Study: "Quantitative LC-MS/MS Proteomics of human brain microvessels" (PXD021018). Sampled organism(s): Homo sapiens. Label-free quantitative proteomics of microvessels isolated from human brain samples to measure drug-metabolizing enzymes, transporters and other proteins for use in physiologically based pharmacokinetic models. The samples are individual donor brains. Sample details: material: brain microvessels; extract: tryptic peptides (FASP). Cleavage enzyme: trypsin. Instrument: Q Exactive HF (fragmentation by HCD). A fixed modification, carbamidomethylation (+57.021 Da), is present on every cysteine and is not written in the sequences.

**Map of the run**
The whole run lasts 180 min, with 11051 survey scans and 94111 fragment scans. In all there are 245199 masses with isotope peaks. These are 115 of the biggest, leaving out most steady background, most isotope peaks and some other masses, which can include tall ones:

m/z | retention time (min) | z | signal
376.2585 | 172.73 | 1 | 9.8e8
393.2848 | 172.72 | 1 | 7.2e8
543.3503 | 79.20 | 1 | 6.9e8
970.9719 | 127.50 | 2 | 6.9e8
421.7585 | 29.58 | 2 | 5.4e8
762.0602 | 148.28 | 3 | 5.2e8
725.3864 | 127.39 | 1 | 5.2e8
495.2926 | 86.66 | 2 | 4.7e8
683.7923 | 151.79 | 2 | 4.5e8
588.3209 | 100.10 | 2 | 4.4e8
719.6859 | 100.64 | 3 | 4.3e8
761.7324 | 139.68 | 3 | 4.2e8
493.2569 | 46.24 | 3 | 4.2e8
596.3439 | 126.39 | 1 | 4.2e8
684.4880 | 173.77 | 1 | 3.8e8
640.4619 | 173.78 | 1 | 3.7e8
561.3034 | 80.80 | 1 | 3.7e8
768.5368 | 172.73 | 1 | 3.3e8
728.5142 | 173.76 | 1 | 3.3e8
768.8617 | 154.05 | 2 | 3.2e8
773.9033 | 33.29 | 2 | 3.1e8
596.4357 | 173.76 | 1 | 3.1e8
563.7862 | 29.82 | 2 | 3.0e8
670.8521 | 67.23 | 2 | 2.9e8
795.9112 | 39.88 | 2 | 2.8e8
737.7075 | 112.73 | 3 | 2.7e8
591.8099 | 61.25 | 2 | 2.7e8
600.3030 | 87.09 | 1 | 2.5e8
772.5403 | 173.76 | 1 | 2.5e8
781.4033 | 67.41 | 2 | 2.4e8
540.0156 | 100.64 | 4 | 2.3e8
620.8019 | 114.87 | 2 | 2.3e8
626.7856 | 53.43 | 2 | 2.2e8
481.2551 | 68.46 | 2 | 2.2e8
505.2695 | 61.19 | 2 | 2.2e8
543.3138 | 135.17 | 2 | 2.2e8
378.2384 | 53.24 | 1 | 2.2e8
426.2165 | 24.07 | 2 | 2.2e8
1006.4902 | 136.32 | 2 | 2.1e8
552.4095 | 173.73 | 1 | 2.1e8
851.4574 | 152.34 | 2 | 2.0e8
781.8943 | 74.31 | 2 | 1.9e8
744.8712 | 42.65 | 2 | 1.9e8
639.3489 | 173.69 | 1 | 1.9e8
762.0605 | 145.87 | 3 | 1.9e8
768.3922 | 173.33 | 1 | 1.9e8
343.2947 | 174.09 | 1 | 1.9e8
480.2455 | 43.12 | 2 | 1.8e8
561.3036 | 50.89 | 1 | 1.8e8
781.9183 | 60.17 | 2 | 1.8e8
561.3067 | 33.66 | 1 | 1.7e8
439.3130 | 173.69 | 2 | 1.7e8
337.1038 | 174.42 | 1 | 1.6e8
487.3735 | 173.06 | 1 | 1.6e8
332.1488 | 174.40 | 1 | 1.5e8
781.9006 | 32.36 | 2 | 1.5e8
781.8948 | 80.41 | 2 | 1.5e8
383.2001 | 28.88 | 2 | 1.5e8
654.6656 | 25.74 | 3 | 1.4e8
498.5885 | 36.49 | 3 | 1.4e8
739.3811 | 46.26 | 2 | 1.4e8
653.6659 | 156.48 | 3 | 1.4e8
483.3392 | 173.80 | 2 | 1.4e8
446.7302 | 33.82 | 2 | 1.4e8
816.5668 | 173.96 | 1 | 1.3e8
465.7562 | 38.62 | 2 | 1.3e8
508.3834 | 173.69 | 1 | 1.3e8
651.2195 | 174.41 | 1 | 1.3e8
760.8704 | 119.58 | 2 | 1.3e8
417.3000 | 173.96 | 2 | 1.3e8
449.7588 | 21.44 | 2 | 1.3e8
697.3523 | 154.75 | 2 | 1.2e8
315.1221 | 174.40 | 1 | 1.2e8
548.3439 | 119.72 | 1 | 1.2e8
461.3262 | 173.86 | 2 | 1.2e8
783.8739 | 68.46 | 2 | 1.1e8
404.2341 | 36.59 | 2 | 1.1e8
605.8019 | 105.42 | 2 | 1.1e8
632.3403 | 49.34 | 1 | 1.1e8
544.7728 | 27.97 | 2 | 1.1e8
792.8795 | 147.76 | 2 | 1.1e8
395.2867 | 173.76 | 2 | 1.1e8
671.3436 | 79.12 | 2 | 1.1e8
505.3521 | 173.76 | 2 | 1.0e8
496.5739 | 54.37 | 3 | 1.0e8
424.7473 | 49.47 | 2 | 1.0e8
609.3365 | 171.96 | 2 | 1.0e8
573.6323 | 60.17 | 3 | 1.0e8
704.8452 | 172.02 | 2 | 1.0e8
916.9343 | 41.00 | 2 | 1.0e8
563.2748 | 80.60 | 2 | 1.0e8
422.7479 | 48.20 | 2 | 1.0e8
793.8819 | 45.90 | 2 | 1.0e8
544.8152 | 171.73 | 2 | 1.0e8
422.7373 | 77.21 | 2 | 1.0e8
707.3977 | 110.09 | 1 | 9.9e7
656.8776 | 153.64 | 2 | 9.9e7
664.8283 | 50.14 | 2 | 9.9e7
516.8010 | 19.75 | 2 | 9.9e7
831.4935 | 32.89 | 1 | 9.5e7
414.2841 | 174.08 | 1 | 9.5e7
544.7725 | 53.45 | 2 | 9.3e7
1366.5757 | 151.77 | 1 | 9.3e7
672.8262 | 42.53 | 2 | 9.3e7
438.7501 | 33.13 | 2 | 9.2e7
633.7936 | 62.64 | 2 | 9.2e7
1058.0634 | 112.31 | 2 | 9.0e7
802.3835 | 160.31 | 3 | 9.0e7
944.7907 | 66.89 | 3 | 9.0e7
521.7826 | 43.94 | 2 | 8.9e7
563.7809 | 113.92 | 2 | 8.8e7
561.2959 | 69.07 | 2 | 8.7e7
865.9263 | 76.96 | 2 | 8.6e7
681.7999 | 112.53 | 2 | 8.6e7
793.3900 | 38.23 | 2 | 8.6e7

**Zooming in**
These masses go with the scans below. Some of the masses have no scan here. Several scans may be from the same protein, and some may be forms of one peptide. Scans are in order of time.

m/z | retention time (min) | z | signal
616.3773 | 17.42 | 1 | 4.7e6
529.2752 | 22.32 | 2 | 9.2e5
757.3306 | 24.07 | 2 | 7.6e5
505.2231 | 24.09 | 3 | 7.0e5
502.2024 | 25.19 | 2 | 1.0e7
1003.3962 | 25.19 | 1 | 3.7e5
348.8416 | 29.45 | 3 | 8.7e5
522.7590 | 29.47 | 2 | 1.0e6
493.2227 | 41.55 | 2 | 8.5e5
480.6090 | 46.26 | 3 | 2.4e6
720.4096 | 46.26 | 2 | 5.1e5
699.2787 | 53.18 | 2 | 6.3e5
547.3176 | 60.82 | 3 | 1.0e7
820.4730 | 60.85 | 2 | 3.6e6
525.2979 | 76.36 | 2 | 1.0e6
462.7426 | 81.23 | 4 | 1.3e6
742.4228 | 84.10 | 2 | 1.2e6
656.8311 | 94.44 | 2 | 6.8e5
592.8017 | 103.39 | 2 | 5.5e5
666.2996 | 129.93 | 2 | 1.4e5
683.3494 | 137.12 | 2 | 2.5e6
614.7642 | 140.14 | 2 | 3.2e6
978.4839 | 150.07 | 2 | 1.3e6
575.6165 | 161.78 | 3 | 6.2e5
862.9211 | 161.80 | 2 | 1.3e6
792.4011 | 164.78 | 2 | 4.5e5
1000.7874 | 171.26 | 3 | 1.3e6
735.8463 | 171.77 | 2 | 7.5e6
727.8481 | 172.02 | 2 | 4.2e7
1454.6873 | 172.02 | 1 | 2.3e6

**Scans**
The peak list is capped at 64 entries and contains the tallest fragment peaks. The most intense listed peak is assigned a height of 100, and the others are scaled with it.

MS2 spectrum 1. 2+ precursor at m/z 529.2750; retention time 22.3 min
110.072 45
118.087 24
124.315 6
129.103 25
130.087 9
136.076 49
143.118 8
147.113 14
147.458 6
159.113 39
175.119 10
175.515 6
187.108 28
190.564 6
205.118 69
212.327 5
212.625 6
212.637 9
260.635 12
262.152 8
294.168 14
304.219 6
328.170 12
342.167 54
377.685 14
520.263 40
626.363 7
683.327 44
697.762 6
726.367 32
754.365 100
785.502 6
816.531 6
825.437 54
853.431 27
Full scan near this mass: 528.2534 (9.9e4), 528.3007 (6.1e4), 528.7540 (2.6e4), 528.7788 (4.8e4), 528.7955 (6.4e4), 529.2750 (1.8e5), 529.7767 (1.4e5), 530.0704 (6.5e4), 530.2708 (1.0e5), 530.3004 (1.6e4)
Candidates:
  RHPEYAVSV (99%)
Protein: Albumin (ALB, P02769, Bos taurus), a common contaminant
Labelled peaks: 118.09: y1 +V; 205.12: y2 +S; 294.17: b2 +RH; 520.26: b4 +PE; 260.64: b4²⁺; 683.33: b5 +Y; 342.17: b5²⁺; 754.37: b6 +A; 377.69: b6²⁺; 853.43: b7 +V; 187.11: y2-H2O; 726.37: a6; 825.44: a7; 110.07: H immonium; 136.08: Y immonium

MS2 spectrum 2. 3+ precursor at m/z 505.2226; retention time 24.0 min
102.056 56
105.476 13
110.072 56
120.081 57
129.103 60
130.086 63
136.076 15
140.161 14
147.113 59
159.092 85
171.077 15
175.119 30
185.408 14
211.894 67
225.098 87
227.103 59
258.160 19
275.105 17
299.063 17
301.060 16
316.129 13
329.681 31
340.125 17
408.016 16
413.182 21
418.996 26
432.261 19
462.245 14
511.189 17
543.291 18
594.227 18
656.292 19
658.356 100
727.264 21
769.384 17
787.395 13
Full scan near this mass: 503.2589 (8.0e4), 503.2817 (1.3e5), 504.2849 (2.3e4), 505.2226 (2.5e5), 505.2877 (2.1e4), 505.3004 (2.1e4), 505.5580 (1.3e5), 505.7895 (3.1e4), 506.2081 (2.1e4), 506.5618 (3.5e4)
Candidates:
  SHDGNTDEPEWVK (99%)
Protein: Calumenin (CALU, O43852)
Labelled peaks: 147.11: y1 +K; 432.26: y3 +WV; 658.36: y5 +PE; 329.68: y5²⁺; 787.40: y6 +E; 225.10: b2 +SH; 340.13: b3 +D; 511.19: b5 +GN; 727.26: b7 +TD; 129.10: y1-H2O; 130.09: y1-NH3; 543.29: y4-H2O; 769.38: y6-H2O; 594.23: b6-H2O; 227.10: int(EP); 316.13: int(EW); 413.18: int(PEW); 102.06: E immonium; 110.07: H immonium; 159.09: W immonium

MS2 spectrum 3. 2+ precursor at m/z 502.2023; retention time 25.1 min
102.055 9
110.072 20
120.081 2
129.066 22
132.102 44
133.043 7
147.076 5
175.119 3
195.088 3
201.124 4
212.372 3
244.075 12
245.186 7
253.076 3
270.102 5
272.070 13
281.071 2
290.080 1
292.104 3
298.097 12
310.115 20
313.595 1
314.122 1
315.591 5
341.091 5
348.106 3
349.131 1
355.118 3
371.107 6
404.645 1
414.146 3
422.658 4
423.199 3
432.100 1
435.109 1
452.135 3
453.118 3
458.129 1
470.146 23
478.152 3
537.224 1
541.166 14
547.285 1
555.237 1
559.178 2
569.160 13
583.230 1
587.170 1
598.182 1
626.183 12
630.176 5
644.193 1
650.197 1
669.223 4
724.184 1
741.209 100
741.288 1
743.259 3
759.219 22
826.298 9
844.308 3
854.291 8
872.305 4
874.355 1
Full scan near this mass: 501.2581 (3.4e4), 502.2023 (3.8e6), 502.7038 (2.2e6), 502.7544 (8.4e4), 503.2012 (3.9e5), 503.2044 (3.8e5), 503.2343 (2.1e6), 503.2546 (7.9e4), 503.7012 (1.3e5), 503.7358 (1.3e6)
Candidates:
  ECCHGDLL (99%)
Protein: Albumin (ALB, P02769, Bos taurus), a common contaminant
Labelled peaks: 132.10: y1 +L; 245.19: y2 +L; 874.36: y7; 290.08: b2 +EC; 587.17: b4 +CH; 644.19: b5 +G; 759.22: b6 +D; 872.31: b7 +L; 272.07: b2-H2O; 432.10: b3-H2O; 569.16: b4-H2O; 626.18: b5-H2O; 313.60: b5-H2O²⁺; 741.21: b6-H2O; 371.11: b6-H2O²⁺; 854.29: b7-H2O; 102.06: a1; 559.18: a4; 844.31: a7; 195.09: int(HG); 270.10: int(CH-CO); 298.10: int(CH); 310.12: int(HGD); 355.12: int(CHG); 423.20: int(HGDL); 458.13: int(CCH); 470.15: int(CHGD); 110.07: H immonium; 133.04: C(cam) immonium

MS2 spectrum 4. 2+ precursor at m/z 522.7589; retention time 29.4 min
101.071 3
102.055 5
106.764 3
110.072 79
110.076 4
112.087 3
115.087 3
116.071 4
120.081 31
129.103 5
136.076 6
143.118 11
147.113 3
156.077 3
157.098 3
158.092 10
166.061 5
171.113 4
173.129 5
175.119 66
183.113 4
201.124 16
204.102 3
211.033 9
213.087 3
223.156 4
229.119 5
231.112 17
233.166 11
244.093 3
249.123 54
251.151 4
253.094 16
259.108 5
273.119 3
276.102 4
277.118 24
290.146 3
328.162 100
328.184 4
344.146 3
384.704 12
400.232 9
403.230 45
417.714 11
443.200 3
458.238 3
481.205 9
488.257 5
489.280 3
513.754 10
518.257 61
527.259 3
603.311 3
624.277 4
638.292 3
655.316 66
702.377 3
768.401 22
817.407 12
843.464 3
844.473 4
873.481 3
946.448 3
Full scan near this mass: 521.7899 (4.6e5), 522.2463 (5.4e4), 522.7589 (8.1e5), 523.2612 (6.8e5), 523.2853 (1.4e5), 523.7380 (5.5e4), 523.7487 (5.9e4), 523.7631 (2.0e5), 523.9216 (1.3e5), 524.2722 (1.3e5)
Candidates:
  EFIHDIDR (99%)
Protein: Pigment epithelium-derived factor (SERPINF1, P36955)
Labelled peaks: 175.12: y1 +R; 290.15: y2 +D; 403.23: y3 +I; 518.26: y4 +D; 655.32: y5 +H; 328.16: y5²⁺; 768.40: y6 +I; 384.70: y6²⁺; 458.24: y7²⁺ +F; 277.12: b2 +EF; 527.26: b4 +IH; 158.09: y1-NH3; 273.12: y2-NH3; 638.29: y5-NH3; 259.11: b2-H2O; 624.28: b5-H2O; 102.06: a1; 249.12: a2; 513.75: precursor-H2O²⁺; 201.12: int(DI-CO); 223.16: int(IH-CO); 229.12: int(DI); 251.15: int(IH); 253.09: int(HD); 344.15: int(DID); 481.21: int(HDID); 110.07: H immonium; 112.09: R-NH3 immonium; 120.08: F immonium

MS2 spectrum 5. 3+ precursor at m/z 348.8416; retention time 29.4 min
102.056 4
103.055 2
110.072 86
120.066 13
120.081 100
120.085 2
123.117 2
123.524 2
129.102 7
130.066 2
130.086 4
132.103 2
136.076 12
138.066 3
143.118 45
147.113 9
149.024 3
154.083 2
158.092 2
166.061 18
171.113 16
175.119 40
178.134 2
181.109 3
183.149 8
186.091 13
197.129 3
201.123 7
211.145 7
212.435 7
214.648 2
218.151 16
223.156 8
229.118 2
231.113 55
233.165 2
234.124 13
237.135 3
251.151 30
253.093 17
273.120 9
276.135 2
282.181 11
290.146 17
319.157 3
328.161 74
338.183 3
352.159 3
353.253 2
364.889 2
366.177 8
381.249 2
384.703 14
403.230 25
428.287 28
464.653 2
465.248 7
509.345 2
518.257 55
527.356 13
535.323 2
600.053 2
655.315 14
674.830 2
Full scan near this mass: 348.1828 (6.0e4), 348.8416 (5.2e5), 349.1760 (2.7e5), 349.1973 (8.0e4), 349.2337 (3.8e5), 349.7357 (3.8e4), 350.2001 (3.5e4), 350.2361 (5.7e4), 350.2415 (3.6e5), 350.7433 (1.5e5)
Same neutral mass as scan 4, in a different charge state and at about the same time. The peaks in common include that scan's y1, y2, y3, y4, y5, y5²⁺ and y6²⁺.
Candidates:
  EFIHDIDR (99%)
Protein: Pigment epithelium-derived factor (SERPINF1, P36955)
Labelled peaks: 175.12: y1 +R; 290.15: y2 +D; 403.23: y3 +I; 518.26: y4 +D; 655.32: y5 +H; 328.16: y5²⁺; 384.70: y6²⁺ +I; 158.09: y1-NH3; 273.12: y2-NH3; 319.16: y5-H2O²⁺; 102.06: a1; 201.12: int(DI-CO); 223.16: int(IH-CO); 229.12: int(DI); 251.15: int(IH); 253.09: int(HD); 366.18: int(IHD); 110.07: H immonium; 120.08: F immonium

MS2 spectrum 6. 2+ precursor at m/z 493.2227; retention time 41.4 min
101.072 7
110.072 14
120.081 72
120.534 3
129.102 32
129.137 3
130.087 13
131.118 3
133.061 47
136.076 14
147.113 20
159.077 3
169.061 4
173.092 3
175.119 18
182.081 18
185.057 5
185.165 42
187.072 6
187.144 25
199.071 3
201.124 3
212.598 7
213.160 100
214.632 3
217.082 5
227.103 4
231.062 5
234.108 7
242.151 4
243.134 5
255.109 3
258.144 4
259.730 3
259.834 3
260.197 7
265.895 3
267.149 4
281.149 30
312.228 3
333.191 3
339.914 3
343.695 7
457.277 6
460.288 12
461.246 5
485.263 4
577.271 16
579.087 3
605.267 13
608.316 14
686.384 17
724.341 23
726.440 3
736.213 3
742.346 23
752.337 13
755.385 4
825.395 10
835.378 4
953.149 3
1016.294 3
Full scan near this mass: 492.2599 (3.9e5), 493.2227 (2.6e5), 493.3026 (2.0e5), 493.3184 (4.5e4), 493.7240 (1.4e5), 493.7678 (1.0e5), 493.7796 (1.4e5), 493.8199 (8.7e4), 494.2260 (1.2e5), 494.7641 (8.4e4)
Candidates:
  DDFFQGTR (80%)
Protein: Dihydropyrimidinase-related protein 1 (CRMP1, Q14194), if the peptide is right
Labelled peaks: 175.12: y1 +R; 333.19: y3 +GT; 461.25: y4 +Q; 608.32: y5 +F; 755.39: y6 +F; 231.06: b2 +DD; 101.07: Q immonium; 120.08: F immonium

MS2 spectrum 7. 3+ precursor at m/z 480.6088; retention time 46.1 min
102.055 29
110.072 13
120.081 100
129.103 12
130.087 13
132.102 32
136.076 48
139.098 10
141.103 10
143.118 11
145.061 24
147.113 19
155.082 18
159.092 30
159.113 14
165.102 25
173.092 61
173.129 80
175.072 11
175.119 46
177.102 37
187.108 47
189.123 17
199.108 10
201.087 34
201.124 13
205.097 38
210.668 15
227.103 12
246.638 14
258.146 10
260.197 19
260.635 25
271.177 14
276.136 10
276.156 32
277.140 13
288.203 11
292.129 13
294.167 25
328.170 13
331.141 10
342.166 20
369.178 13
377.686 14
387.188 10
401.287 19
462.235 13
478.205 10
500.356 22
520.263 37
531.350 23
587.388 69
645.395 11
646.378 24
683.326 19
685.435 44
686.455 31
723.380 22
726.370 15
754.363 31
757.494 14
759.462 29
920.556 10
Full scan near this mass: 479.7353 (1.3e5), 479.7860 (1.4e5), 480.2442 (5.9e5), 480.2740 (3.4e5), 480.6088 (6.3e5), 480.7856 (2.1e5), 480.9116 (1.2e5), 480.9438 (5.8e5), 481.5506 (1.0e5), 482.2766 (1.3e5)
Against scan 1, the neutral mass is about 382.27 Da heavier. Recurring here: that scan's b2, b4, b4²⁺, b5, b5²⁺, b6 and b6²⁺. Shifted by that mass: scan 1's y1 to 500.36 (y4 here), y2 to 587.39 (y5 here).
Candidates:
  RHPEYAVSVLLR (99%)
Protein: Albumin (ALB, P02769, Bos taurus), a common contaminant
Labelled peaks: 175.12: y1 +R; 288.20: y2 +L; 401.29: y3 +L; 500.36: y4 +V; 587.39: y5 +S; 686.46: y6 +V; 757.49: y7 +A; 920.56: y8 +Y; 294.17: b2 +RH; 520.26: b4 +PE; 260.64: b4²⁺; 683.33: b5 +Y; 342.17: b5²⁺; 754.36: b6 +A; 377.69: b6²⁺; 271.18: y2-NH3; 276.16: b2-H2O; 277.14: b2-NH3; 187.11: b3-H2O²⁺; 726.37: a6; 258.15: int(AVS); 102.06: E immonium; 110.07: H immonium; 136.08: Y immonium

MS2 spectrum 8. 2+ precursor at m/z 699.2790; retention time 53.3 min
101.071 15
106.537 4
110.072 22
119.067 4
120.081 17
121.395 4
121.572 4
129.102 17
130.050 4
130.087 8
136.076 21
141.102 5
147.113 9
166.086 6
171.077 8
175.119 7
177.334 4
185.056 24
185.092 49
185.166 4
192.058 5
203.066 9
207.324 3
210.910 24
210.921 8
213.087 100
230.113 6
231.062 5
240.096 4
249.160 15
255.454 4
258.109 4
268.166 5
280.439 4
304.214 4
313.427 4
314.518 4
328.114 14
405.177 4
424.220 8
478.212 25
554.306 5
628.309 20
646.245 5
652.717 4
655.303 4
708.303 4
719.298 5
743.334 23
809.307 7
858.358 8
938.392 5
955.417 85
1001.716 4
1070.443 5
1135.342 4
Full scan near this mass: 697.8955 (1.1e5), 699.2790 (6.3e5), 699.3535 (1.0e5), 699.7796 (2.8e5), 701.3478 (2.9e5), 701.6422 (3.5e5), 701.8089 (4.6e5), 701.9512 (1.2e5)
Candidates:
  DDPDPDDGFNYK (99%)
Protein: Calumenin (CALU, O43852)
Labelled peaks: 147.11: y1 +K; 424.22: y3 +NY; 628.31: y5 +GF; 743.33: y6 +D; 858.36: y7 +D; 955.42: y8 +P; 478.21: y8²⁺; 1070.44: y9 +D; 231.06: b2 +DD; 328.11: b3 +P; 129.10: y1-H2O; 130.09: y1-NH3; 938.39: y8-NH3; 203.07: a2; 646.25: int(PDDGFN); 120.08: F immonium; 136.08: Y immonium

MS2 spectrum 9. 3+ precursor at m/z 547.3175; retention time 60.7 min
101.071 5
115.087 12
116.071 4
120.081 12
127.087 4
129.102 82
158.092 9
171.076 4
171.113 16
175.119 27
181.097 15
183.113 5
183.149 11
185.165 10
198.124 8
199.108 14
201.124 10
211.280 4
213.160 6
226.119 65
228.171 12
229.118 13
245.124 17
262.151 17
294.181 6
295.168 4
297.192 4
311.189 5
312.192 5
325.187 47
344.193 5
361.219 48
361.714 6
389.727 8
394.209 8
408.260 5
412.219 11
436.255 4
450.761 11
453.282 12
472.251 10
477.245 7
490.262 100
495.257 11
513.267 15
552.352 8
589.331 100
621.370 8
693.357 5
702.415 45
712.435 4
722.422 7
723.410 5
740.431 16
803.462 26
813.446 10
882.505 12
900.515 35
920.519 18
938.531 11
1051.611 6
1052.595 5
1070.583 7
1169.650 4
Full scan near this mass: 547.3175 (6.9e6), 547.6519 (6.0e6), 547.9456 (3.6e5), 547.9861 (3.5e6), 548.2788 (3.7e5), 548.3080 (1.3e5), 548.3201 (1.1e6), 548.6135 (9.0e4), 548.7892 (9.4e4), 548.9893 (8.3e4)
Candidates:
  KVPQVSTPTLVEVSR (99%)
Protein: Albumin (ALB, P02769, Bos taurus), a common contaminant
Labelled peaks: 175.12: y1 +R; 262.15: y2 +S; 361.22: y3 +V; 490.26: y4 +E; 589.33: y5 +V; 295.17: y5²⁺; 702.42: y6 +L; 803.46: y7 +T; 900.52: y8 +P; 450.76: y8²⁺; 228.17: b2 +KV; 453.28: b4 +PQ; 552.35: b5 +V; 740.43: b7 +ST; 938.53: b9 +PT; 1051.61: b10 +L; 158.09: y1-NH3; 245.12: y2-NH3; 344.19: y3-NH3; 472.25: y4-H2O; 882.51: y8-H2O; 1070.58: y10-H2O; 1169.65: y11-H2O; 436.26: b4-NH3; 621.37: b6-H2O; 311.19: b6-H2O²⁺; 722.42: b7-H2O; 723.41: b7-NH3; 361.71: b7-H2O²⁺; 920.52: b9-H2O; 712.44: a7; 171.11: int(TP-CO); 181.10: int(TP-H2O); 185.17: int(LV-CO); 198.12: int(PQ-CO); 199.11: int(TP); 201.12: int(VE-CO); 213.16: int(LV); 226.12: int(PQ); 229.12: int(VE); 294.18: int(PTL-H2O); 312.19: int(PTL); 325.19: int(VPQ); 412.22: int(PQVS); 513.27: int(PQVST); 101.07: Q immonium

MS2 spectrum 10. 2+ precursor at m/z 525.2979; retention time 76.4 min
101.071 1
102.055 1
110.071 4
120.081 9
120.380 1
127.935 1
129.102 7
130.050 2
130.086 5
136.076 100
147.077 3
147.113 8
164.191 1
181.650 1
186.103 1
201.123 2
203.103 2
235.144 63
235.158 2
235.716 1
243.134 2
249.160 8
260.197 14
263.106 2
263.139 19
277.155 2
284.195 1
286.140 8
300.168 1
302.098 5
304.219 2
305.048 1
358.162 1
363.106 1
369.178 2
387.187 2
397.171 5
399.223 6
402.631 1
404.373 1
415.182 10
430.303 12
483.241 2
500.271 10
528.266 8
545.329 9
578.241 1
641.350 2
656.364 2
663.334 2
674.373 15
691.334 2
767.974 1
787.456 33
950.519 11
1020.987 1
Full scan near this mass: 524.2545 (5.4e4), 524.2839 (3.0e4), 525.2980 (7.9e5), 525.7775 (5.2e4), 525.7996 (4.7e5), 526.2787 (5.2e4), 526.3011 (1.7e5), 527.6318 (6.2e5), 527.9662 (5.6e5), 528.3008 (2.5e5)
Candidates:
  VYLEDGLIK (99%)
Protein: Dihydropyrimidinase-related protein 1 (CRMP1, Q14194)
Labelled peaks: 147.11: y1 +K; 260.20: y2 +I; 430.30: y4 +GL; 545.33: y5 +D; 674.37: y6 +E; 787.46: y7 +L; 950.52: y8 +Y; 263.14: b2 +VY; 129.10: y1-H2O; 130.09: y1-NH3; 656.36: y6-H2O; 235.14: a2; 243.13: int(LE); 249.16: int(YL-CO); 277.16: int(YL); 284.20: int(GLI); 286.14: int(DGL); 302.10: int(EDG); 358.16: int(LED); 399.22: int(DGLI); 415.18: int(LEDG); 102.06: E immonium; 136.08: Y immonium

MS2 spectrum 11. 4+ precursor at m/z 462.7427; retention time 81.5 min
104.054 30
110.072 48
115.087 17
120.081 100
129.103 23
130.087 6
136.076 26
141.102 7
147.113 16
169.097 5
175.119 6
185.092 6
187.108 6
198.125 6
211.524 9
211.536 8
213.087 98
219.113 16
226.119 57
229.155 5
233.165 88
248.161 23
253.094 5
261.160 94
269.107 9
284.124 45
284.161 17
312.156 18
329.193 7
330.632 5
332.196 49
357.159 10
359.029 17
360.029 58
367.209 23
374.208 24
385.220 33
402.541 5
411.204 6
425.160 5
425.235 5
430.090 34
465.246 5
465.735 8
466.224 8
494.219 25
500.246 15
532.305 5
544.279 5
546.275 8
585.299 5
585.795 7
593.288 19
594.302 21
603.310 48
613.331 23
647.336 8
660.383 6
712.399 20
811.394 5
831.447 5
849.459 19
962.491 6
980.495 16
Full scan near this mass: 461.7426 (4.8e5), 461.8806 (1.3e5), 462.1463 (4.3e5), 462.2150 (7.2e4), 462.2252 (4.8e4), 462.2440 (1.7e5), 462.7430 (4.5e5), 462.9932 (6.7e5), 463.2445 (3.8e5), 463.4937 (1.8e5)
Candidates:
  IFAPDVPQMHVIDHTK (99%)
Protein: Glutamine amidotransferase-like class 1 domain-containing protein 3, mitochondrial (GATD3, P0DPI2)
Labelled peaks: 147.11: y1 +K; 248.16: y2 +T; 385.22: y3 +H; 500.25: y4 +D; 613.33: y5 +I; 712.40: y6 +V; 849.46: y7 +H; 425.24: y7²⁺; 980.50: y8 +M; 603.31: y10²⁺ +PQ; 402.54: y10³⁺; 261.16: b2 +IF; 332.20: b3 +A; 544.28: b5 +PD; 129.10: y1-H2O; 130.09: y1-NH3; 367.21: y3-H2O; 831.45: y7-H2O; 962.49: y8-H2O; 594.30: y10-H2O²⁺; 233.17: a2; 141.10: int(AP-CO); 169.10: int(AP); 185.09: int(PD-CO); 198.13: int(PQ-CO); 213.09: int(PD); 219.11: int(FA); 226.12: int(PQ); 253.09: int(DH); 269.11: int(MH); 284.12: int(APD); 312.16: int(PDV); 357.16: int(PQM); 465.25: int(HVID); 494.22: int(PQMH); 593.29: int(PQMHV); 104.05: M immonium; 110.07: H immonium; 120.08: F immonium

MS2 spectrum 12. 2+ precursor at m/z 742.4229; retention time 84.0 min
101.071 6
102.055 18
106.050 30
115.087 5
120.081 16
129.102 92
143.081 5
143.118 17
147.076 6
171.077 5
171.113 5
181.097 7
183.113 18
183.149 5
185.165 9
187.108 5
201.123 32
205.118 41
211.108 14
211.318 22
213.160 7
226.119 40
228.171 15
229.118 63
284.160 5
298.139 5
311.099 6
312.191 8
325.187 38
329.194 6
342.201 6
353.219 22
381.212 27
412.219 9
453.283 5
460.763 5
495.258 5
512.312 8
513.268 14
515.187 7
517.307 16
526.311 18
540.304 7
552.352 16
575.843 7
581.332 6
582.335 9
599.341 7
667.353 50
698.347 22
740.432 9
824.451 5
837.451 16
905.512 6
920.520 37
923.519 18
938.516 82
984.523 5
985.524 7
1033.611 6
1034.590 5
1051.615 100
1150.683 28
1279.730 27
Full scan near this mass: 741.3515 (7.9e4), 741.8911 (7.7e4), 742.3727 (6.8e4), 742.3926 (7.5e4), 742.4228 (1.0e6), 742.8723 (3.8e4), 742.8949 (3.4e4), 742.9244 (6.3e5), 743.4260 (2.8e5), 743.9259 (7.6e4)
Compared with scan 9, the neutral mass is about 156.10 Da lighter. Recurring here: scan 9's b2, b4, b5, b7 and b10. Shifted by that mass: scan 9's y2 to 106.05 (y1 here), y3 to 205.12 (y2 here).
Candidates:
  KVPQVSTPTLVEVS (99%)
Protein: Albumin (ALB, P02769, Bos taurus), a common contaminant
Labelled peaks: 106.05: y1 +S; 205.12: y2 +V; 228.17: b2 +KV; 453.28: b4 +PQ; 552.35: b5 +V; 740.43: b7 +ST; 1051.62: b10 +PTL; 526.31: b10²⁺; 1150.68: b11 +V; 575.84: b11²⁺; 1279.73: b12 +E; 187.11: y2-H2O; 920.52: b9-H2O; 460.76: b9-H2O²⁺; 1033.61: b10-H2O; 1034.59: b10-NH3; 517.31: b10-H2O²⁺; 312.19: int(PTL); 325.19: int(VPQ); 342.20: int(LVE); 412.22: int(PQVS); 513.27: int(PQVST); 540.30: int(PTLVE); 101.07: Q immonium; 102.06: E immonium

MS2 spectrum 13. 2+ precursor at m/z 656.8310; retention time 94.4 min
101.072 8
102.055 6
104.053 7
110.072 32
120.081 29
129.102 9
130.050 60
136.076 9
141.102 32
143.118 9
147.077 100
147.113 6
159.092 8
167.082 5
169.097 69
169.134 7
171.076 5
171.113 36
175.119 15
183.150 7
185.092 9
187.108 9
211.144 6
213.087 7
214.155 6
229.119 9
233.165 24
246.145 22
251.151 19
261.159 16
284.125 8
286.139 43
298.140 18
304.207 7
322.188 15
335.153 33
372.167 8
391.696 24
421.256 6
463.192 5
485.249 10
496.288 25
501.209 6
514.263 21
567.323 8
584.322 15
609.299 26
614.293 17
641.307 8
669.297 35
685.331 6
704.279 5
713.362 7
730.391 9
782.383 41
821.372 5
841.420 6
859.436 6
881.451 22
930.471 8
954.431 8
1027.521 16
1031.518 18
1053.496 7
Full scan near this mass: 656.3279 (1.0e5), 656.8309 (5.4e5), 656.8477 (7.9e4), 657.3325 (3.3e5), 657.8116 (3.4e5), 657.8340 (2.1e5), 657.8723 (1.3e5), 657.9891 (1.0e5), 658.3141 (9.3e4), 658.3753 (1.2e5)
Candidates:
  LGDPAEYAHLVQ (99%)
Protein: 3-hydroxyacyl-CoA dehydrogenase type-2 (HSD17B10, Q99714)
Labelled peaks: 147.08: y1 +Q; 246.15: y2 +V; 496.29: y4 +HL; 567.32: y5 +A; 730.39: y6 +Y; 859.44: y7 +E; 930.47: y8 +A; 1027.52: y9 +P; 514.26: y9²⁺; 171.11: b2 +LG; 286.14: b3 +D; 954.43: b9; 130.05: y1-NH3; 229.12: y2-NH3; 713.36: y6-NH3; 841.42: y7-H2O; 143.12: a2; 284.13: int(DPA); 298.14: int(PAE); 322.19: int(AHL); 372.17: int(YAH); 421.26: int(AHLV); 485.25: int(YAHL); 501.21: int(EYAH); 669.30: int(PAEYAH); 101.07: Q immonium; 102.06: E immonium; 110.07: H immonium; 136.08: Y immonium

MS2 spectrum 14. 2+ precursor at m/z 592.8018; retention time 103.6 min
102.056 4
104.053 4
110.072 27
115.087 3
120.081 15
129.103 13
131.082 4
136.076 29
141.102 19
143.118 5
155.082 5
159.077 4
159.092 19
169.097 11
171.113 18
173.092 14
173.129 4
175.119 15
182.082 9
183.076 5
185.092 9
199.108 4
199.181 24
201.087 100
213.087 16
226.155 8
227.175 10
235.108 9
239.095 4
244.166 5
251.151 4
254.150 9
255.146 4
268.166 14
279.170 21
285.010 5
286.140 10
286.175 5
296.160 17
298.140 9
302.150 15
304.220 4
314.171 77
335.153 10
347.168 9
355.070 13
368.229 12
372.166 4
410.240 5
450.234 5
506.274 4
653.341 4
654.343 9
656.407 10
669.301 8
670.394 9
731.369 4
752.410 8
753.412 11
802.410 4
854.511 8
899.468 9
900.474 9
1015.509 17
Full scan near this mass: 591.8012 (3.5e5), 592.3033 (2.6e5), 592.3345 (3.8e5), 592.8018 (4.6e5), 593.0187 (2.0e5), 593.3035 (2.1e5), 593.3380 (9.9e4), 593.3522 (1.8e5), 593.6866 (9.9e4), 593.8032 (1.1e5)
Against scan 13, the neutral mass is about 128.06 Da lighter. Recurring here: that scan's b2 and b3. Shifted by that mass, divided by the ion's charge: scan 13's y4 to 368.23 (y3 here), y7 to 731.37 (y6 here), y8 to 802.41 (y7 here), y9 to 899.47 (y8 here), y9²⁺ to 450.23 (y8²⁺ here).
Candidates:
  LGDPAEYAHLV (75%)
Protein: 3-hydroxyacyl-CoA dehydrogenase type-2 (HSD17B10, Q99714), if the peptide is right
Labelled peaks: 368.23: y3 +HLV; 731.37: y6 +EYA; 802.41: y7 +A; 899.47: y8 +P; 450.23: y8²⁺; 171.11: b2 +LG; 286.14: b3 +D; 143.12: a2; 102.06: E immonium; 110.07: H immonium; 136.08: Y immonium; 900.47: y8 iso1

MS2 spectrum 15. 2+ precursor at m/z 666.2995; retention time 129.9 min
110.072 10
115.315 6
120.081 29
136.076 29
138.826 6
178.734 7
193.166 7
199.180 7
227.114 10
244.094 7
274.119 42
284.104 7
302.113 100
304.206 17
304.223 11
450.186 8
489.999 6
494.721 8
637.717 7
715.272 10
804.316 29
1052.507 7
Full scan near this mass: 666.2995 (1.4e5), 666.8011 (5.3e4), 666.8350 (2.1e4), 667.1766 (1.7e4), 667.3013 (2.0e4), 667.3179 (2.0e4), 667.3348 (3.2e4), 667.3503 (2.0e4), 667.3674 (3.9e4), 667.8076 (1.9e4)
Candidates:
  DWILPSDYDHA (70%)
Protein: Calumenin (CALU, O43852), if the peptide is right
Labelled peaks: 227.11: y2 +HA; 804.32: y7; 302.11: b2 +DW; 284.10: b2-H2O; 274.12: a2; 715.27: int(PSDYDH); 110.07: H immonium; 136.08: Y immonium

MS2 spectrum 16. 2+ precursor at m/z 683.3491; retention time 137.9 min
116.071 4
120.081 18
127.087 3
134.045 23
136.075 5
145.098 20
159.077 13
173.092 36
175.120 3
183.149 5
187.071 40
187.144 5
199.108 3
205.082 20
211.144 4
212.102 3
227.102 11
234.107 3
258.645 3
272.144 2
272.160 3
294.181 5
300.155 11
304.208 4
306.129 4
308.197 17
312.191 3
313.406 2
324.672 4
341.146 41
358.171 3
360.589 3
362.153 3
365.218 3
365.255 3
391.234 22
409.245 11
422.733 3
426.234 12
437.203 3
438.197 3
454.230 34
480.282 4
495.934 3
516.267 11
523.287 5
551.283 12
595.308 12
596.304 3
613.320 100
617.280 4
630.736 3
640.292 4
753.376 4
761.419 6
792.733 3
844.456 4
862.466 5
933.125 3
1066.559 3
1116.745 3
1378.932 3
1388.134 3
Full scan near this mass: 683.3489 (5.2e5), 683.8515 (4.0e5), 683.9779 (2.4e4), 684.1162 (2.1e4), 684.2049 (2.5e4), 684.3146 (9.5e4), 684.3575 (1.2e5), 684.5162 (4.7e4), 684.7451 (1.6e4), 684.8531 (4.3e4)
Candidates:
  DAIPENLPPLTAD (99%)
Protein: Albumin (ALB, P02769, Bos taurus), a common contaminant
Labelled peaks: 134.05: y1 +D; 205.08: y2 +A; 306.13: y3 +T; 516.27: y5 +PL; 613.32: y6 +P; 187.07: b2 +DA; 300.16: b3 +I; 640.29: b6 +PEN; 753.38: b7 +L; 595.31: y6-H2O; 159.08: a2; 272.16: a3; 145.10: int(TA-CO); 173.09: int(TA); 183.15: int(IP-CO); 199.11: int(PE-CO); 211.14: int(IP); 227.10: int(PE); 294.18: int(PLT-H2O); 308.20: int(LPP); 312.19: int(PLT); 341.15: int(PEN); 409.25: int(PPLT); 454.23: int(IPEN); 480.28: int(PPLTA); 551.28: int(PENLP)

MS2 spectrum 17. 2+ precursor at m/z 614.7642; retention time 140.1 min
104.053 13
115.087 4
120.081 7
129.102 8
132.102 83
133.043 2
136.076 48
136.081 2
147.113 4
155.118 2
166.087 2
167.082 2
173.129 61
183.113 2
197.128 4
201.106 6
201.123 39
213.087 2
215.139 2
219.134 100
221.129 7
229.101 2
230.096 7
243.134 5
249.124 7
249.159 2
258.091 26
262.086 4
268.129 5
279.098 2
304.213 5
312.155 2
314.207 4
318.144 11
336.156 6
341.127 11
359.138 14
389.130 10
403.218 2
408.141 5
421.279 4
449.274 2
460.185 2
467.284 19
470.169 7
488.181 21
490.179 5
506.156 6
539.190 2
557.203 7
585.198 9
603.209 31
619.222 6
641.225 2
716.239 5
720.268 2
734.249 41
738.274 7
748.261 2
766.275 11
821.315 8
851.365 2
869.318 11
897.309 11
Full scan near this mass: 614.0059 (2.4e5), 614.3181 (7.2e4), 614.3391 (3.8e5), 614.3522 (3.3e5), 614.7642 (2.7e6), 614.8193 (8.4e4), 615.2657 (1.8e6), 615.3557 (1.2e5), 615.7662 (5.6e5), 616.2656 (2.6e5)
Candidates:
  MPCTEDYLSL (99%)
Protein: Albumin (ALB, P02769, Bos taurus), a common contaminant
Labelled peaks: 132.10: y1 +L; 219.13: y2 +S; 229.10: b2 +MP; 389.13: b3 +C; 490.18: b4 +T; 619.22: b5 +E; 734.25: b6 +D; 897.31: b7 +Y; 201.12: y2-H2O; 314.21: y3-H2O; 716.24: b6-H2O; 201.11: a2; 869.32: a7; 230.10: int(PC-CO); 258.09: int(PC); 262.09: int(CT); 279.10: int(DY); 341.13: int(PCT-H2O); 359.14: int(PCT); 408.14: int(EDY); 488.18: int(PCTE); 506.16: int(CTED); 603.21: int(PCTED); 766.28: int(PCTEDY); 104.05: M immonium; 133.04: C(cam) immonium; 136.08: Y immonium

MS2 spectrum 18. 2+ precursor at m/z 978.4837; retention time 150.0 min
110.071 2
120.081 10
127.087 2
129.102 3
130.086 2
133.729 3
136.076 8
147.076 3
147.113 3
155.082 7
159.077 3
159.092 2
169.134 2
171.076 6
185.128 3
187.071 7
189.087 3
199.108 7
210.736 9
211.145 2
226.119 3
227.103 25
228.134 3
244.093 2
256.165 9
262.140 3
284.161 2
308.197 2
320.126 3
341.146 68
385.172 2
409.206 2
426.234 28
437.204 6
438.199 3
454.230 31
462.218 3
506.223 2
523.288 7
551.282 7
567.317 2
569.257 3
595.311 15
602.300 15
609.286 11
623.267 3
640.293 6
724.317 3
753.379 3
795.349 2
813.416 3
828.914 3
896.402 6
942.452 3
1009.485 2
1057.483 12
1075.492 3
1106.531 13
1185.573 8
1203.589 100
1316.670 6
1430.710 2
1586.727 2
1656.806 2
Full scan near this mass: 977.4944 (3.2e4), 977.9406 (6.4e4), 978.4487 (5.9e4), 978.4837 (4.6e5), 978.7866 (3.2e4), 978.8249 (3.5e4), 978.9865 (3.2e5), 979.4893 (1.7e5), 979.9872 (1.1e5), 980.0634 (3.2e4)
Compared with scan 16, this peptide measures about 590.27 Da heavier. The peaks in common include that scan's b2, b6 and b7. Shifted by that mass: scan 16's y1 to 724.32 (y6 here), y2 to 795.35 (y7 here), y3 to 896.40 (y8 here), y5 to 1106.53 (y10 here), y6 to 1203.59 (y11 here).
Candidates:
  DAIPENLPPLTADFAEDK (99%)
Protein: Albumin (ALB, P02769, Bos taurus), a common contaminant
Labelled peaks: 147.11: y1 +K; 262.14: y2 +D; 462.22: y4 +AE; 609.29: y5 +F; 724.32: y6 +D; 795.35: y7 +A; 896.40: y8 +T; 1009.49: y9 +L; 1106.53: y10 +P; 1203.59: y11 +P; 602.30: y11²⁺; 1316.67: y12 +L; 1430.71: y13 +N; 1656.81: y15 +PE; 828.91: y15²⁺; 187.07: b2 +DA; 640.29: b6; 753.38: b7 +L; 129.10: y1-H2O; 130.09: y1-NH3; 1185.57: y11-H2O; 623.27: b6-NH3; 159.08: a2; 185.13: int(AI); 199.11: int(PE-CO); 211.15: int(IP); 227.10: int(PE); 228.13: int(NL); 244.09: int(EN); 308.20: int(LPP); 341.15: int(PEN); 454.23: int(IPEN); 551.28: int(PENLP); 595.31: int(PPLTAD); 120.08: F immonium

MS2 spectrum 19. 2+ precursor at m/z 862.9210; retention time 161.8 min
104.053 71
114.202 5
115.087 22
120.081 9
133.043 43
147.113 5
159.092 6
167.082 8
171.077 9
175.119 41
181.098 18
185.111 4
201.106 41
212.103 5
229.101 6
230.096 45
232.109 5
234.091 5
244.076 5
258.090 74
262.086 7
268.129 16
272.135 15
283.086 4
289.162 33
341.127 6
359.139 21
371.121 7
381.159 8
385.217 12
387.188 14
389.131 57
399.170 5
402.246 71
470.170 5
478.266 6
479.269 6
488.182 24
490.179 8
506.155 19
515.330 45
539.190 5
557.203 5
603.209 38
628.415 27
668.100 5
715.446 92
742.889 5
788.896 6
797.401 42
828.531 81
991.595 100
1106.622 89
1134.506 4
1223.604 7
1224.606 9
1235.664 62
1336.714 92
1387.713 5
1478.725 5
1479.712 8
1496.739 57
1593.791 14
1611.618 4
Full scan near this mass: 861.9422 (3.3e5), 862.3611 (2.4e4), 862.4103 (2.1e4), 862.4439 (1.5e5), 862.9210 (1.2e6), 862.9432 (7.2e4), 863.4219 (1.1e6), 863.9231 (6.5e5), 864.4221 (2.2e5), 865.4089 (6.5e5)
Compared with scan 17, the neutral mass is about 496.31 Da heavier. Shared peaks include scan 17's b2, b3 and b4. Shifted by that mass: that scan's y1 to 628.42 (y5 here), y2 to 715.45 (y6 here).
Candidates:
  MPCTEDYLSLILNR (99%)
Protein: Albumin (ALB, P02769, Bos taurus), a common contaminant
Labelled peaks: 175.12: y1 +R; 289.16: y2 +N; 402.25: y3 +L; 515.33: y4 +I; 628.42: y5 +L; 715.45: y6 +S; 828.53: y7 +L; 991.60: y8 +Y; 1106.62: y9 +D; 1235.66: y10 +E; 1336.71: y11 +T; 1496.74: y12 +C; 1593.79: y13 +P; 797.40: y13²⁺; 229.10: b2 +MP; 389.13: b3 +C; 490.18: b4 +T; 272.14: y2-NH3; 385.22: y3-NH3; 1478.73: y12-H2O; 1479.71: y12-NH3; 371.12: b3-H2O; 201.11: a2; 230.10: int(PC-CO); 234.09: int(CT-CO); 244.08: int(CT-H2O); 258.09: int(PC); 262.09: int(CT); 341.13: int(PCT-H2O); 359.14: int(PCT); 488.18: int(PCTE); 506.16: int(CTED); 603.21: int(PCTED); 104.05: M immonium; 133.04: C(cam) immonium

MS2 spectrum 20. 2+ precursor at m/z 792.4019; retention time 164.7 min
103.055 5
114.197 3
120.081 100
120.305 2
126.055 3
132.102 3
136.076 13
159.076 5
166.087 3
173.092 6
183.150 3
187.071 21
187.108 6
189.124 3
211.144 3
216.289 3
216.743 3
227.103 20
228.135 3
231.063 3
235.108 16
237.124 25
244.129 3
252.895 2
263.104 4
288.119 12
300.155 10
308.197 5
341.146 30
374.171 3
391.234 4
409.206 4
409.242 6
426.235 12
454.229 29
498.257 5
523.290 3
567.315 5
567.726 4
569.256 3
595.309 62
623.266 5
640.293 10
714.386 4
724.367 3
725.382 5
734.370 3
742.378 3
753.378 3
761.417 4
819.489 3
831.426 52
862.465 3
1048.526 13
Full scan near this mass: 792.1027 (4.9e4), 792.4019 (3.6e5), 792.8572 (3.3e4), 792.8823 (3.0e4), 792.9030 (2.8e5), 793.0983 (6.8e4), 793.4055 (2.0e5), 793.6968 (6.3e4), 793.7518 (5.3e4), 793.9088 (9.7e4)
Against scan 16, the neutral mass is about 218.11 Da heavier. The peaks in common include that scan's b2, b3, b6 and b7. Moved by the same mass: that scan's y5 to 734.37 (y7 here), y6 to 831.43 (y8 here).
Candidates:
  DAIPENLPPLTADFA (85%)
Protein: Albumin (ALB, P02769, Bos taurus), a common contaminant
Labelled peaks: 237.12: y2 +FA; 734.37: y7; 831.43: y8 +P; 187.07: b2 +DA; 300.16: b3 +I; 640.29: b6 +PEN; 753.38: b7 +L; 623.27: b6-NH3; 159.08: a2; 725.38: a7; 173.09: int(TA); 183.15: int(IP-CO); 211.14: int(IP); 227.10: int(PE); 228.14: int(NL); 235.11: int(DF-CO); 263.10: int(DF); 288.12: int(TAD); 308.20: int(LPP); 341.15: int(PEN); 409.24: int(PPLT); 454.23: int(IPEN); 498.26: int(PLTAD); 595.31: int(PPLTAD); 120.08: F immonium

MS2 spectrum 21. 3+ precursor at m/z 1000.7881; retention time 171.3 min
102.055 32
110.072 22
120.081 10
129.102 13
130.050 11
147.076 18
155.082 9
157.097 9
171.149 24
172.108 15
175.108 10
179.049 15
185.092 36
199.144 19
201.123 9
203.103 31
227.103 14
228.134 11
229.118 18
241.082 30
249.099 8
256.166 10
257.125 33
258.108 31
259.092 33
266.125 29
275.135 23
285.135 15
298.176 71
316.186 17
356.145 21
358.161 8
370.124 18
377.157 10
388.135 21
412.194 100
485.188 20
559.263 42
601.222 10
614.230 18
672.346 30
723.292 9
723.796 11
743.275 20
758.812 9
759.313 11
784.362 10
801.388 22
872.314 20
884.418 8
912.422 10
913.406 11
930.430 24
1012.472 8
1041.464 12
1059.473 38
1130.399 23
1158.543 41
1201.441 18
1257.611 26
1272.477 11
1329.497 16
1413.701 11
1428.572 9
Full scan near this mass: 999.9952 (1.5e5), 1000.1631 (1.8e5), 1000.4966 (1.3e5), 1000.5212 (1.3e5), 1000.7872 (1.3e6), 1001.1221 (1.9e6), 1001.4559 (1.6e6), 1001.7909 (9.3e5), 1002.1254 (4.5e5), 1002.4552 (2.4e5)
Candidates:
  TTIPEEEEEEEEAAGVVVEEELFHQQ (99%)
Protein: Lamin-B1 (LMNB1, P20700)
Labelled peaks: 147.08: y1 +Q; 275.14: y2 +Q; 412.19: y3 +H; 559.26: y4 +F; 672.35: y5 +L; 801.39: y6 +E; 930.43: y7 +E; 1059.47: y8 +E; 1158.54: y9 +V; 1257.61: y10 +V; 1413.70: y12 +GV; 203.10: b2 +TT; 316.19: b3 +I; 130.05: y1-NH3; 257.13: y2-H2O; 258.11: y2-NH3; 784.36: y6-NH3; 912.42: y7-H2O; 913.41: y7-NH3; 1041.46: y8-H2O; 185.09: b2-H2O; 298.18: b3-H2O; 175.11: a2; 129.10: int(GV-CO); 157.10: int(GV); 171.15: int(VV-CO); 199.14: int(VV); 201.12: int(VE-CO); 227.10: int(PE); 228.13: int(AGV); 229.12: int(VE); 241.08: int(EE-H2O); 256.17: int(GVV); 259.09: int(EE); 266.13: int(HQ); 285.14: int(FH); 356.15: int(PEE); 358.16: int(VEE); 370.12: int(EEE-H2O); 388.14: int(EEE); 485.19: int(PEEE); 614.23: int(PEEEE); 743.28: int(PEEEEE); 102.06: E immonium; 110.07: H immonium; 120.08: F immonium

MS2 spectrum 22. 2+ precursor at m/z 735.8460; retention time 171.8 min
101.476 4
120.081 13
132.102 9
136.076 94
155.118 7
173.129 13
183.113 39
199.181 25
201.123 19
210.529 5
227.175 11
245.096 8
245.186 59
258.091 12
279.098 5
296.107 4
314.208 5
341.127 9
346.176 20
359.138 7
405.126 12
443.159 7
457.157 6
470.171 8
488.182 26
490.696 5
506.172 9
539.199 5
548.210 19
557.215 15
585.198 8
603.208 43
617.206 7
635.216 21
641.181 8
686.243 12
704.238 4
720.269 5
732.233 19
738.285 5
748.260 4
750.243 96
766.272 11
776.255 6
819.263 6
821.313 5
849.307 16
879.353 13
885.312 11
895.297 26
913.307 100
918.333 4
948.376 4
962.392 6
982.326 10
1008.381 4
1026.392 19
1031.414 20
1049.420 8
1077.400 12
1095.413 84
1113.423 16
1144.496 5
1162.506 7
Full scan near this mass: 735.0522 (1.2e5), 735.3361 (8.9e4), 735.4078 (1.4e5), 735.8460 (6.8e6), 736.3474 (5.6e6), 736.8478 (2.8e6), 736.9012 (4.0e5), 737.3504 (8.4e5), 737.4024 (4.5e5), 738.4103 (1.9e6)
Candidates:
  M(ox)PCTEDYLSLIL (90%)
  MP(ox)CTEDYLSLIL (5%)
The doubt is over which residue is modified.
Protein: Albumin (ALB, P02769, Bos taurus), a common contaminant
Labelled peaks, taking the likeliest candidate: 132.10: y1 +L; 245.19: y2 +I; 245.10: b2 +M(ox)P; 405.13: b3 +C; 506.17: b4 +T; 635.22: b5 +E; 750.24: b6 +D; 913.31: b7 +Y; 1026.39: b8 +L; 1113.42: b9 +S; 227.18: y2-H2O; 341.13: b3-CH4SO; 617.21: b5-H2O; 686.24: b6-CH4SO; 732.23: b6-H2O; 849.31: b7-CH4SO; 895.30: b7-H2O; 962.39: b8-CH4SO; 1008.38: b8-H2O; 1049.42: b9-CH4SO; 1095.41: b9-H2O; 1162.51: b10-CH4SO; 885.31: a7; 173.13: int(LS-CO); 183.11: int(LS-H2O); 201.12: int(LS); 258.09: int(PC); 279.10: int(DY); 314.21: int(LSL); 359.14: int(PCT); 488.18: int(PCTE); 603.21: int(PCTED); 766.27: int(PCTEDY); 136.08: Y immonium

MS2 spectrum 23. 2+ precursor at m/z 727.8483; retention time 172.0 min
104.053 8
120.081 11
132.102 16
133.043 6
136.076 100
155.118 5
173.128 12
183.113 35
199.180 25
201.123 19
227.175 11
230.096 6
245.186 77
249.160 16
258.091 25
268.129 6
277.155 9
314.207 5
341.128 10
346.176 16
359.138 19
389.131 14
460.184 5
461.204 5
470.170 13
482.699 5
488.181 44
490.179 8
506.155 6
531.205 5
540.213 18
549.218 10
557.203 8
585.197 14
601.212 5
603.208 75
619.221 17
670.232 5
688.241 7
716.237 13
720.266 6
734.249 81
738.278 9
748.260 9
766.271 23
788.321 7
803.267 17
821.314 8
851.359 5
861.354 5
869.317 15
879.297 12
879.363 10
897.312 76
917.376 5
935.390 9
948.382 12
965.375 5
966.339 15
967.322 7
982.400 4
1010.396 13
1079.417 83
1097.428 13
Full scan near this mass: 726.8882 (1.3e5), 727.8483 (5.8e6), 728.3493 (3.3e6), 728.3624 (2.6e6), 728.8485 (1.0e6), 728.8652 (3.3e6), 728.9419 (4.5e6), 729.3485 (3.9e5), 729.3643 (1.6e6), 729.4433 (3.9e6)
Against scan 22, the neutral mass is about 16.00 Da lighter. Shared peaks include scan 22's y1 and y2. Shifted by that mass: scan 22's b3 to 389.13, b4 to 490.18, b5 to 619.22, b6 to 734.25, b7 to 897.31.
Candidates:
  MPCTEDYLSLIL (99%)
Protein: Albumin (ALB, P02769, Bos taurus), a common contaminant
Labelled peaks: 132.10: y1 +L; 245.19: y2 +I; 389.13: b3 +MPC; 490.18: b4 +T; 619.22: b5 +E; 734.25: b6 +D; 897.31: b7 +Y; 1010.40: b8 +L; 1097.43: b9 +S; 227.18: y2-H2O; 601.21: b5-H2O; 716.24: b6-H2O; 879.30: b7-H2O; 1079.42: b9-H2O; 869.32: a7; 982.40: a8; 173.13: int(LS-CO); 183.11: int(LS-H2O); 201.12: int(LS); 230.10: int(PC-CO); 249.16: int(YL-CO); 258.09: int(PC); 277.16: int(YL); 314.21: int(LSL); 341.13: int(PCT-H2O); 359.14: int(PCT); 488.18: int(PCTE); 506.16: int(CTED); 603.21: int(PCTED); 766.27: int(PCTEDY); 104.05: M immonium; 133.04: C(cam) immonium; 136.08: Y immonium

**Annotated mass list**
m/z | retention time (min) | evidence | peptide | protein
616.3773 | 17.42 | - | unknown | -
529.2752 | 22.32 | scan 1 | RHPEYAVSV | ALB of Bos taurus, a contaminant
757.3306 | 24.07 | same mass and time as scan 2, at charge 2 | SHDGNTDEPEWVK | CALU
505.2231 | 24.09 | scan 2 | SHDGNTDEPEWVK | CALU
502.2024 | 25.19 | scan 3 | ECCHGDLL | ALB of Bos taurus, a contaminant
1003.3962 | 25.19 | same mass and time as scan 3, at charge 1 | ECCHGDLL | ALB of Bos taurus, a contaminant
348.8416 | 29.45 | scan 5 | EFIHDIDR | SERPINF1
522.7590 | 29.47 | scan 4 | EFIHDIDR | SERPINF1
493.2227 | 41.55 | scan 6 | DDFFQGTR (uncertain) | CRMP1, if the peptide is right
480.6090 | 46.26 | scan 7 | RHPEYAVSVLLR | ALB of Bos taurus, a contaminant
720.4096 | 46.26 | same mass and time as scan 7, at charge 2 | RHPEYAVSVLLR | ALB of Bos taurus, a contaminant
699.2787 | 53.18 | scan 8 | DDPDPDDGFNYK | CALU
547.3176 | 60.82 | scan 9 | KVPQVSTPTLVEVSR | ALB of Bos taurus, a contaminant
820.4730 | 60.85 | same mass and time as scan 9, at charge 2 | KVPQVSTPTLVEVSR | ALB of Bos taurus, a contaminant
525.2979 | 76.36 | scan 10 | VYLEDGLIK | CRMP1
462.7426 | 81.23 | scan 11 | IFAPDVPQMHVIDHTK | GATD3
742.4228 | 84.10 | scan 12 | KVPQVSTPTLVEVS | ALB of Bos taurus, a contaminant
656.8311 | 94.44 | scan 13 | LGDPAEYAHLVQ | HSD17B10
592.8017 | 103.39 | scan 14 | LGDPAEYAHLV (uncertain) | HSD17B10, if the peptide is right
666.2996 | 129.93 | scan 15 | DWILPSDYDHA (uncertain) | CALU, if the peptide is right
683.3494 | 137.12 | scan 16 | DAIPENLPPLTAD | ALB of Bos taurus, a contaminant
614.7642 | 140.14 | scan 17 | MPCTEDYLSL | ALB of Bos taurus, a contaminant
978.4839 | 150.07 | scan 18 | DAIPENLPPLTADFAEDK | ALB of Bos taurus, a contaminant
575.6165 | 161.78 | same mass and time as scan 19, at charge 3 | MPCTEDYLSLILNR | ALB of Bos taurus, a contaminant
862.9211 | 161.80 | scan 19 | MPCTEDYLSLILNR | ALB of Bos taurus, a contaminant
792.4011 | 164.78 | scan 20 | DAIPENLPPLTADFA | ALB of Bos taurus, a contaminant
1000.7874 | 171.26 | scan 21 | TTIPEEEEEEEEAAGVVVEEELFHQQ | LMNB1
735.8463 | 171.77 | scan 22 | M(ox)PCTEDYLSLIL (site uncertain) | ALB of Bos taurus, a contaminant
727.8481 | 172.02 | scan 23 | MPCTEDYLSLIL | ALB of Bos taurus, a contaminant
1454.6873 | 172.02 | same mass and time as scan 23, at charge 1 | MPCTEDYLSLIL | ALB of Bos taurus, a contaminant

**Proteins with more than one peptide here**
- Scans 1, 3, 7, 9, 12, 16, 17, 18, 19, 20, 22 and 23: 11 peptides of Albumin (ALB, P02769, Bos taurus), a common contaminant. These scans cover residues 267-274, 319-336, 360-371, 437-451 and 469-482 of its 607 residues.
- Scans 2 and 8: 2 peptides of Calumenin (CALU, O43852). These scans cover residues 139-150 and 219-231 of its 315 residues. Scan 15 may belong here too.